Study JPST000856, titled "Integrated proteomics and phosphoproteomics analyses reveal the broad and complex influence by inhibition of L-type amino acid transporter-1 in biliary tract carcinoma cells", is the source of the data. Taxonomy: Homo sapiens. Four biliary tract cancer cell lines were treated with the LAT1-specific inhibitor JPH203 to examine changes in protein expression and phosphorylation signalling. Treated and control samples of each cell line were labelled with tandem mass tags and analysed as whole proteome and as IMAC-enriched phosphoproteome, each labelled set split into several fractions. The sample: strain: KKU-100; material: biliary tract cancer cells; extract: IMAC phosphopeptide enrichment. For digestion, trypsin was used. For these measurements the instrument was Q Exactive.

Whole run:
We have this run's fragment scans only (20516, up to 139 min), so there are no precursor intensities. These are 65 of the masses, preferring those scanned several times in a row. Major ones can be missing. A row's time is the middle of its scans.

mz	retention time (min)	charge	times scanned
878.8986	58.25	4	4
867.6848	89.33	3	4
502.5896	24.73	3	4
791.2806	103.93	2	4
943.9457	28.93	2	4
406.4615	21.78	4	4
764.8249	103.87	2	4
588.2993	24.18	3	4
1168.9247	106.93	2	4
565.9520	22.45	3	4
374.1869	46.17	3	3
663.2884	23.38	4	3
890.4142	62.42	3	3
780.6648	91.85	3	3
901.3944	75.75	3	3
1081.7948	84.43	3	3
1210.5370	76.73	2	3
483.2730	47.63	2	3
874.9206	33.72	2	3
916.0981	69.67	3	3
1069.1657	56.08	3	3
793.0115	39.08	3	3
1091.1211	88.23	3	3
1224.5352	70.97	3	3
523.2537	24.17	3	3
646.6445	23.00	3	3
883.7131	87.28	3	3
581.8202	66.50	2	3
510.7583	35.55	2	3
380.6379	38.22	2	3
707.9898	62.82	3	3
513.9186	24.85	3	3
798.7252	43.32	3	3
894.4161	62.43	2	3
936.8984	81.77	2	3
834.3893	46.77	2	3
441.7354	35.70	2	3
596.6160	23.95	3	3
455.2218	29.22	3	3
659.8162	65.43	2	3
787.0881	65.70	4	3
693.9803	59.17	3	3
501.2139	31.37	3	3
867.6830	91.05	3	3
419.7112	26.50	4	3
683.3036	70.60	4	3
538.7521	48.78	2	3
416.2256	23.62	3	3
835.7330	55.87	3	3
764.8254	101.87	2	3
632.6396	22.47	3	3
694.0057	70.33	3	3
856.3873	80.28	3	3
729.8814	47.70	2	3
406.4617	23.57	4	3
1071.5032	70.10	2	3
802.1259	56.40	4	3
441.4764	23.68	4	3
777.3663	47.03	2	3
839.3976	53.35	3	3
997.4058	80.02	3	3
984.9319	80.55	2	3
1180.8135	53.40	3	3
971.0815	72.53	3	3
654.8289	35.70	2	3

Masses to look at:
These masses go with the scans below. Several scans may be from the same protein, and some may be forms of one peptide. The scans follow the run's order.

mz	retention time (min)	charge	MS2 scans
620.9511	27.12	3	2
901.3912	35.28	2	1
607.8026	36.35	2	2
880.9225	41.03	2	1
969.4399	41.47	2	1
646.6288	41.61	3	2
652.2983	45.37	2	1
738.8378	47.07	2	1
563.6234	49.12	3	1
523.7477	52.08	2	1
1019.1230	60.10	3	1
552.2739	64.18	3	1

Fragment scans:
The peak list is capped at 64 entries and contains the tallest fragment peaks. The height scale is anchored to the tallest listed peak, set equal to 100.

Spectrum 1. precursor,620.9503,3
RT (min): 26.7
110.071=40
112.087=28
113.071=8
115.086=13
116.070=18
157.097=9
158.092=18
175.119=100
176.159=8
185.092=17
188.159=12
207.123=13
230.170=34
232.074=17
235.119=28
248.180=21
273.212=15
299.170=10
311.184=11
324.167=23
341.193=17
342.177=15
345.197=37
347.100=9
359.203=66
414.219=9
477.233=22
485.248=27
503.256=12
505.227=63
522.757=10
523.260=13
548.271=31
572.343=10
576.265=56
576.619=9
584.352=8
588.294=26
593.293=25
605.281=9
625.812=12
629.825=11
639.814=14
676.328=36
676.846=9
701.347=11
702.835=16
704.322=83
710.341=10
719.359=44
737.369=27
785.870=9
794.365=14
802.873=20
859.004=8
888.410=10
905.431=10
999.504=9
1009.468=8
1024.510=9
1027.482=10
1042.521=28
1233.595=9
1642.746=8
Peak identities:
175.119 y1
704.322 b4
359.203 y3
505.227 b2
576.265 b3
719.359 y7-H3PO4
110.071 imm. H
345.197 b1
676.328 a4
230.170 intact tag
548.271 a3
112.087 imm. R-NH3
235.119 int. PH
485.248 y5-H3PO4
588.294 p-H3PO4+++
477.233 a2
158.092 y1-NH3
341.193 y3-H2O
185.092 int. PS
232.074 int. C(+57.02)A
702.835 b11-H3PO4++
342.177 y3-NH3
639.814 b9++
207.123 int. PH-CO
629.825 y12-H3PO4++
1027.482 b7-NH3
888.410 b6
522.757 b7++
157.097 int. PS-CO
ID: (+229.16)-DC(+57.02)AQPSRPHGS(+79.97)PSR [99%]

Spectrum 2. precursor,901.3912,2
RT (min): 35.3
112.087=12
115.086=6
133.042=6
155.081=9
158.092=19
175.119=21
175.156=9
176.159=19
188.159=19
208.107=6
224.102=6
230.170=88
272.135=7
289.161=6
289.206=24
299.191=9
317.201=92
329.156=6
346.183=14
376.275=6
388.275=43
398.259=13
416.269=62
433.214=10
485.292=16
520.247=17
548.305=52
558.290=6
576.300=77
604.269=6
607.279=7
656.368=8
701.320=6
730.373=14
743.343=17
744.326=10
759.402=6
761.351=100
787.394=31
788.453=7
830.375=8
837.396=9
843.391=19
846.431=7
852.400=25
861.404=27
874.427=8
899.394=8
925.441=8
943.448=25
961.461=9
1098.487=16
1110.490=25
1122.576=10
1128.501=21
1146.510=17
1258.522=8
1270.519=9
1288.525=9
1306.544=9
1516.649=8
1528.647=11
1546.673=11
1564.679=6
Peak identities:
761.351 y9
317.201 b1
230.170 intact tag
576.300 b3
416.269 b2
548.305 a3
388.275 a2
787.394 b6
943.448 b8-H3PO4
852.400 p-H3PO4++
289.206 a1
175.119 y1
1128.501 y14-H3PO4
158.092 y1-NH3
743.343 y9-H2O
520.247 y6
346.183 y4
730.373 b5
398.259 b2-H2O
112.087 imm. R-NH3
433.214 y5
744.326 y9-NH3
1288.525 y15-H3PO4
155.081 int. PG
830.375 y10-H3PO4
874.427 b7
607.279 y7
272.135 y3-NH3
846.431 a7
289.161 y3
329.156 y4-NH3
558.290 b3-H2O
133.042 imm. C(cam)
759.402 a6
ID: (+229.16)-SVC(+57.02)PGGSS(+79.97)PGSSSGGGR [98%]

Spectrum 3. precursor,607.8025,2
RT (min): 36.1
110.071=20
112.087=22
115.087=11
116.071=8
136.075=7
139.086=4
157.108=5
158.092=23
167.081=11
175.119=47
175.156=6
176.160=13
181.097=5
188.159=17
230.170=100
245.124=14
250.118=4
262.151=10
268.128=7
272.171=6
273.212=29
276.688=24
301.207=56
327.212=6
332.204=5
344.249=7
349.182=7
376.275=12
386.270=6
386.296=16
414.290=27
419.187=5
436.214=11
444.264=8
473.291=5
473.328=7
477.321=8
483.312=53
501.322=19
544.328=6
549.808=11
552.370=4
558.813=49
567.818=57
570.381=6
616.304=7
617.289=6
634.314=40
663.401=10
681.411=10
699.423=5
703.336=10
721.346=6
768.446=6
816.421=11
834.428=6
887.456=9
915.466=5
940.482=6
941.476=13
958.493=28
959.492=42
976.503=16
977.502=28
Peak identities:
230.170 intact tag
301.207 b1
483.312 b3-H3PO4
558.813 p-H3PO4++
175.119 y1
634.314 y6
273.212 a1
414.290 b2
158.092 y1-NH3
112.087 imm. R-NH3
386.296 a2
245.124 y2-NH3
816.421 y8-H3PO4
436.214 y4
681.411 b5-H3PO4
703.336 y7-H3PO4
262.151 y2
616.304 y6-H2O
349.182 y3
768.446 b6-H3PO4
617.289 y6-NH3
157.108 y1-H2O
419.187 y4-NH3
ID: (+229.16)-AIS(+79.97)PTSSSR [99%]

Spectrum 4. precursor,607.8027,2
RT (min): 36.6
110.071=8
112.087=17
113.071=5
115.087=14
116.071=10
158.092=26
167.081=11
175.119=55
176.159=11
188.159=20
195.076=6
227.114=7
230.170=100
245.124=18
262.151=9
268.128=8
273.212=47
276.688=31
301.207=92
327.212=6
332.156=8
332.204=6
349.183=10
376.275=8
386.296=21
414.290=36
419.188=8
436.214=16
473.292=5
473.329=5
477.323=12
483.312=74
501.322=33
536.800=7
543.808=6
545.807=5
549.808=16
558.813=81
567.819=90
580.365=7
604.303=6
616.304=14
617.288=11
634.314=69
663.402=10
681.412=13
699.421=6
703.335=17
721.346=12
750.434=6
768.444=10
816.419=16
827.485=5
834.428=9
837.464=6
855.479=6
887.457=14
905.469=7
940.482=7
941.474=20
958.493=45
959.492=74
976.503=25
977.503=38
The same precursor as scan 3. Recurring here: scan 3's b1, b2, y1, y2, y3, y4 and y6.
Peak identities:
230.170 intact tag
301.207 b1
558.813 p-H3PO4++
483.312 b3-H3PO4
634.314 y6
175.119 y1
273.212 a1
414.290 b2
158.092 y1-NH3
386.296 a2
245.124 y2-NH3
703.335 y7-H3PO4
112.087 imm. R-NH3
816.419 y8-H3PO4
436.214 y4
616.304 y6-H2O
681.412 b5-H3PO4
617.288 y6-NH3
349.183 y3
768.444 b6-H3PO4
262.151 y2
332.156 y3-NH3
419.188 y4-NH3
580.365 b4-H3PO4
855.479 b7-H3PO4
ID: (+229.16)-AIS(+79.97)PTSSSR [98%]

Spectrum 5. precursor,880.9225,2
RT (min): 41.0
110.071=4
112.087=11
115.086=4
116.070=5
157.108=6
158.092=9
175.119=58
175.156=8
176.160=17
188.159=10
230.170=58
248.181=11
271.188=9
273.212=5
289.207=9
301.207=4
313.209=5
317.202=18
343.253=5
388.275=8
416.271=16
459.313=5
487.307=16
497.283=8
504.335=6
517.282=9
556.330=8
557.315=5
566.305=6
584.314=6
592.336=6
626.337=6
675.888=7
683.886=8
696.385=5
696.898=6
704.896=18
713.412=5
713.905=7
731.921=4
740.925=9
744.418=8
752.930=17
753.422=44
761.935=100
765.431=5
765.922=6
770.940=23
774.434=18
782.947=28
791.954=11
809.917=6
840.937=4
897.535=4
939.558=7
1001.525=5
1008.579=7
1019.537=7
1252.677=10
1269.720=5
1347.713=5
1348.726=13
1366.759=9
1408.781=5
Peak identities:
175.119 y1
230.170 intact tag
317.202 b1
487.307 b3
416.271 b2
112.087 imm. R-NH3
289.207 a1
158.092 y1-NH3
388.275 a2
556.330 b4-H3PO4
939.558 b7-H3PO4
626.337 y5-H3PO4
157.108 y1-H2O
459.313 a3
557.315 y4
313.209 y2-H2O
ID: (+229.16)-SVAS(+79.97)LNRS(+79.97)PERR [99%]

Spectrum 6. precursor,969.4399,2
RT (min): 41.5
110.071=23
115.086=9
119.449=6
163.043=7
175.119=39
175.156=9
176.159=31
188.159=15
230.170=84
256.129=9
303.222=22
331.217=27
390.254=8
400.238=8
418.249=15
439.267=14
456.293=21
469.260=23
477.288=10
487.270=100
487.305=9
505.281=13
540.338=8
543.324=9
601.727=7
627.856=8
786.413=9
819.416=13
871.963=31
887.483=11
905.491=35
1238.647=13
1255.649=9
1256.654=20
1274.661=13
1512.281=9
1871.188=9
Peak identities:
487.270 b3-H3PO4
230.170 intact tag
175.119 y1
905.491 y8
331.217 b1
110.071 imm. H
303.222 a1
456.293 y4
418.249 b2
439.267 y4-NH3
887.483 y8-H2O
256.129 int. SPA
543.324 y5
1255.649 y12-H3PO4
400.238 b2-H2O
390.254 a2
ID: (+229.16)-TSS(+79.97)PPSS(+79.97)PQHSPALR [50%]; or (+229.16)-TSSPPS(+79.97)S(+79.97)PQHSPALR [30%]; or (+229.16)-TSS(+79.97)PPS(+79.97)SPQHSPALR [5%]; or (+229.16)-TSSPPSS(+79.97)PQHS(+79.97)PALR [5%]
Localization is not certain.

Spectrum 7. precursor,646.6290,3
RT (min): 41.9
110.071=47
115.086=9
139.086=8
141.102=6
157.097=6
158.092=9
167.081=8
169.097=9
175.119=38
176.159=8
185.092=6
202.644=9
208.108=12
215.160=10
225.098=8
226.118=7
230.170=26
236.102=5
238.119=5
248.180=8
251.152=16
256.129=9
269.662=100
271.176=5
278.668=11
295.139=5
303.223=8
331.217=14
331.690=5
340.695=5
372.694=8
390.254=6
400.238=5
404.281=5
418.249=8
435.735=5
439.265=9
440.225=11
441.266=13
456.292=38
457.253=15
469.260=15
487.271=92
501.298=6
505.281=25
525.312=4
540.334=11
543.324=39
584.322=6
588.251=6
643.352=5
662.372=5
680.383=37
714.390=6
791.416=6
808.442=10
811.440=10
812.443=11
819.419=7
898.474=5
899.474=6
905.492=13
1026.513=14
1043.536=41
Peak identities:
487.271 b3-H2O
110.071 imm. H
543.324 y5
456.292 y4
175.119 y1
680.383 y6
230.170 intact tag
505.281 b3
331.217 b1
905.492 y8
808.442 y7
169.097 int. PA
158.092 y1-NH3
439.265 y4-NH3
256.129 int. SPA
303.223 a1
225.098 int. HS
418.249 b2
167.081 int. SP-H2O
226.118 int. PQ
584.322 b4-H2O
141.102 int. PA-CO
185.092 int. SP
390.254 a2
791.416 y7-NH3
157.097 int. SP-CO
662.372 y6-H2O
400.238 b2-H2O
271.176 y2-NH3
238.119 int. SPA-H2O
340.695 y6++
331.690 y6-H2O++
525.312 y5-H2O
ID: (+229.16)-TSSPPS(+79.97)S(+79.97)PQHSPALR [80%]; or (+229.16)-TSS(+79.97)PPSS(+79.97)PQHSPALR [15%]
Localization is not certain.

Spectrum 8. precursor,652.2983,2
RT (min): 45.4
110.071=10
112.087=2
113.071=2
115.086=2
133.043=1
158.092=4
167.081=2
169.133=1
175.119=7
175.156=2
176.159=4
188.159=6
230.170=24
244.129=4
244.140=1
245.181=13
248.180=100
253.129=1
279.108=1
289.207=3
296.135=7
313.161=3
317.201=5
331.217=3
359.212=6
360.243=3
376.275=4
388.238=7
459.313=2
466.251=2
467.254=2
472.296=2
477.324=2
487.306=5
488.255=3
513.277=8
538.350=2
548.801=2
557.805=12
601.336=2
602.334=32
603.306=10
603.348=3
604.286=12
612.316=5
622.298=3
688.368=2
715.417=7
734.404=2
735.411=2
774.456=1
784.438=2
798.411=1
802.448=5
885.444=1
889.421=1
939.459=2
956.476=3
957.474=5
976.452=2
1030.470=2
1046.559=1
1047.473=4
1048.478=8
Peak identities:
602.334 b4
230.170 intact tag
604.286 y5-H3PO4
603.306 p-H3PO4++
175.119 y1
715.417 b5
388.238 b2
317.201 b1
802.448 b6
487.306 b3
158.092 y1-NH3
289.207 a1
360.243 a2
112.087 imm. R-NH3
784.438 b6-H2O
459.313 a3
774.456 a6
133.043 imm. C(cam)
889.421 y8-H3PO4
244.140 y2-H3PO4
ID: (+229.16)-SAVDLSC(+57.02)S(+79.97)R [98%]

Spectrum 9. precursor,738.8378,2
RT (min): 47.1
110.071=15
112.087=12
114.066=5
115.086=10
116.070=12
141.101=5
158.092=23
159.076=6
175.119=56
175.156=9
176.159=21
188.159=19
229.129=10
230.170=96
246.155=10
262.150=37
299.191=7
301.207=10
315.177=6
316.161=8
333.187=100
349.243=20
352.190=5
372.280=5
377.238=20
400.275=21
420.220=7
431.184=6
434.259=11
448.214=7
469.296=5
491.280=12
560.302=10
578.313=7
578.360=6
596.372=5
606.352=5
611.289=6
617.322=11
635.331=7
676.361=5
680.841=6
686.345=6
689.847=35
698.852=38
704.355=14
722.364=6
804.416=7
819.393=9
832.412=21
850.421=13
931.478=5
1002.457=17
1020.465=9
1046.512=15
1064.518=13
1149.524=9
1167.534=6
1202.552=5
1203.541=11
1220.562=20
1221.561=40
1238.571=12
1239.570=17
Peak identities:
333.187 y3
230.170 intact tag
175.119 y1
689.847 p-H3PO4++
158.092 y1-NH3
832.412 b7-H3PO4
349.243 a1
377.238 b1
1002.457 y11-H3PO4
1046.512 b9-H3PO4
704.355 b6-H3PO4
112.087 imm. R-NH3
491.280 b3
617.322 b5-H2O
434.259 b2
560.302 b4-H2O
246.155 y2
229.129 y2-NH3
316.161 y3-NH3
578.313 b4
448.214 y4
635.331 b5
159.076 int. SA
431.184 y4-NH3
315.177 y3-H2O
931.478 b8-H3PO4
ID: (+229.16)-FGGSGS(+79.97)QVDSAR [85%]; or (+229.16)-FGGS(+79.97)GSQVDSAR [15%]
Localization is not certain.

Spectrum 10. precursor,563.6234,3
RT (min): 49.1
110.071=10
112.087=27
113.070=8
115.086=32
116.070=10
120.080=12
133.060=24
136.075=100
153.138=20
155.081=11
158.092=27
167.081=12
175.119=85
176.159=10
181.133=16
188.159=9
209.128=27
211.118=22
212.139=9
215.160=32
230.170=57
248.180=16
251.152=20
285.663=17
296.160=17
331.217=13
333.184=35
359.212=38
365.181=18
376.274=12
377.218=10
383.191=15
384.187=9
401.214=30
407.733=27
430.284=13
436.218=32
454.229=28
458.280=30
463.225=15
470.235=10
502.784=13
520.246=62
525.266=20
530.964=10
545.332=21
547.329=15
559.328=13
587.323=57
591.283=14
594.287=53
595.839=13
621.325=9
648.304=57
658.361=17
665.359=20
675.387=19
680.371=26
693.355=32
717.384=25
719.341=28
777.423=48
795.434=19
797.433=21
Peak identities:
175.119 y1
587.323 b3
230.170 intact tag
777.423 y7-H3PO4
359.212 b1
693.355 b10++
401.214 y3
458.280 b2
112.087 imm. R-NH3
407.733 b5++
158.092 y1-NH3
680.371 y6-H3PO4
797.433 b5-NH3
658.361 b4
559.328 a3
430.284 a2
502.784 y9-H3PO4++
595.839 b9-H3PO4++
331.217 a1
530.964 p-H3PO4+++
470.235 y4-H3PO4
384.187 y3-NH3
ID: (+229.16)-EVEARPPLS(+79.97)PER [99%]

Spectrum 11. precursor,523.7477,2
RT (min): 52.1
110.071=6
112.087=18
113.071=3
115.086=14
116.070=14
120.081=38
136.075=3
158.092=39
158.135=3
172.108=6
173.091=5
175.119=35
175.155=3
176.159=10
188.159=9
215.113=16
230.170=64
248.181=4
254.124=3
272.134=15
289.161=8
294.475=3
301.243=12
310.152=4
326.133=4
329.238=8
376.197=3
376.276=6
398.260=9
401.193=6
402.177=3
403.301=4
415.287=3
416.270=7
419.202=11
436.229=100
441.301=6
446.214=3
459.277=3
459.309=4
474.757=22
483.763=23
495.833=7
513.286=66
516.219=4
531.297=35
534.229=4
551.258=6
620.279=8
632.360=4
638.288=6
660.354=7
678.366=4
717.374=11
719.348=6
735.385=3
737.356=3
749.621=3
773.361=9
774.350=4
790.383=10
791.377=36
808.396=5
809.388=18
Peak identities:
436.229 y4
513.286 b3-H3PO4
230.170 intact tag
158.092 y1-NH3
120.081 imm. F
175.119 y1
474.757 p-H3PO4++
112.087 imm. R-NH3
215.113 y2-NH3
272.134 y3-NH3
301.243 a1
717.374 b5-H3PO4
419.202 y4-NH3
398.260 b2-H3PO4
329.238 b1
620.279 y6-H3PO4
289.161 y3
660.354 b4-H3PO4
551.258 y5
534.229 y5-NH3
ID: (+229.16)-VS(+79.97)DFGGR [99%]

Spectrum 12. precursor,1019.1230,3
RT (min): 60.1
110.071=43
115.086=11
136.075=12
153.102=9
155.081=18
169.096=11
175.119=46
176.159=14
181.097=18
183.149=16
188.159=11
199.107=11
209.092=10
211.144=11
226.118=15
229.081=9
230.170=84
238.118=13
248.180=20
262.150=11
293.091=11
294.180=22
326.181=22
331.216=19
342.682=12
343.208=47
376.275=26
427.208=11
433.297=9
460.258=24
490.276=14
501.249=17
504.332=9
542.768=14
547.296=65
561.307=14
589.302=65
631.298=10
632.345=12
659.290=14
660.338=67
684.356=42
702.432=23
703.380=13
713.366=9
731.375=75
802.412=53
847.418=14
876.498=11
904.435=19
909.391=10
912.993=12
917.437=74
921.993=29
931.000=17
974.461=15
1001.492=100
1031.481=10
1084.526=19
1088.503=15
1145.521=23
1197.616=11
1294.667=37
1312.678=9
Peak identities:
1001.492 y9
230.170 intact tag
731.375 b5
917.437 b7
660.338 b4
589.302 b3
547.296 y5
802.412 b6
343.208 y3
175.119 y1
110.071 imm. H
684.356 y6
1294.667 y12-H3PO4
460.258 b2
1145.521 b11
326.181 y3-NH3
331.216 b1
904.435 y8
1084.526 y10-H3PO4
155.081 int. PG
501.249 y9++
183.149 int. PL-CO
974.461 b8
1088.503 b10
561.307 a3
659.290 int. PGYHGF
490.276 y4
542.768 y10-H3PO4++
847.418 y7
703.380 a5
136.075 imm. Y
342.682 y6++
632.345 a4
211.144 int. PL
169.096 int. PA
1197.616 y11-H3PO4
1031.481 b9
713.366 b5-H2O
ID: (+229.16)-TEEAAADGGGGM(+15.99)QNEPLT(+79.97)PGYHGFPAR [99%]

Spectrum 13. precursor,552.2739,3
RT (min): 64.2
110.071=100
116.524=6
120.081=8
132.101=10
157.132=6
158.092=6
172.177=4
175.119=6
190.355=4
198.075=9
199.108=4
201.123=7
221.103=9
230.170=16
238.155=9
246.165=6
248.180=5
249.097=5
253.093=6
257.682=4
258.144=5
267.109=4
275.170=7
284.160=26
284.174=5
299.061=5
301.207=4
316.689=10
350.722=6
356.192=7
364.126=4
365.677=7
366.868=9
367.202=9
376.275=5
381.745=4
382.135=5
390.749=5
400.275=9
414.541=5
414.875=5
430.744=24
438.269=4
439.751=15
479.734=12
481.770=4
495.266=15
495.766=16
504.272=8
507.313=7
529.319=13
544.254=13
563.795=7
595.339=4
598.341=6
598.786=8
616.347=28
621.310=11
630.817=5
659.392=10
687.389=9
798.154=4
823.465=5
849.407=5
Peak identities:
110.071 imm. H
430.744 b5-H3PO4++
495.766 b6-H3PO4++ isotope
230.170 intact tag
495.266 b6-H3PO4++
544.254 b6++
479.734 b5++
621.310 b8-H3PO4++
316.689 b3-H3PO4++
132.101 y1
563.795 b7-H3PO4++
275.170 b2++
365.677 b3++
382.135 int. DEH
364.126 int. DEH-H2O
ID: (+229.16)-YRT(+79.97)IDEHDAII [99%]

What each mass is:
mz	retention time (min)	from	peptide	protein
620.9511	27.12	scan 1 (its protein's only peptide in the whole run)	(+229.16)-DC(+57.02)AQPSRPHGS(+79.97)PSR	ELL (rests on one peptide)
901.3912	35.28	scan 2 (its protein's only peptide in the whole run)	(+229.16)-SVC(+57.02)PGGSS(+79.97)PGSSSGGGR	SOWAHC (rests on one peptide)
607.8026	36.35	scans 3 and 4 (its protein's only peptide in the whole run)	(+229.16)-AIS(+79.97)PTSSSR	UNC13B (rests on one peptide)
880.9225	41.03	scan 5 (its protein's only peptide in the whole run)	(+229.16)-SVAS(+79.97)LNRS(+79.97)PERR	PTPN13 (rests on one peptide)
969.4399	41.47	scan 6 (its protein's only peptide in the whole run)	(+229.16)-TSS(+79.97)PPSS(+79.97)PQHSPALR (site uncertain)	PRDM2 (rests on one peptide)
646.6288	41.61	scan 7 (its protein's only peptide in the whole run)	(+229.16)-TSSPPS(+79.97)S(+79.97)PQHSPALR (site uncertain)	PRDM2 (rests on one peptide)
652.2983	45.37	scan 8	(+229.16)-SAVDLSC(+57.02)S(+79.97)R	PKP3
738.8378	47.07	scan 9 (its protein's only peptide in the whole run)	(+229.16)-FGGSGS(+79.97)QVDSAR (site uncertain)	PSMD2 (rests on one peptide)
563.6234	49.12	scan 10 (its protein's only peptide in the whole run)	(+229.16)-EVEARPPLS(+79.97)PER	SETD1B (rests on one peptide)
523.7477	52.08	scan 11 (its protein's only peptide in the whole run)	(+229.16)-VS(+79.97)DFGGR	RPA1 (rests on one peptide)
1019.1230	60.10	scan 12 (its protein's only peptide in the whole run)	(+229.16)-TEEAAADGGGGM(+15.99)QNEPLT(+79.97)PGYHGFPAR	RBFOX2 (rests on one peptide)
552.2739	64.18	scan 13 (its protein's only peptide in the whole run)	(+229.16)-YRT(+79.97)IDEHDAII	TMEM123 (rests on one peptide)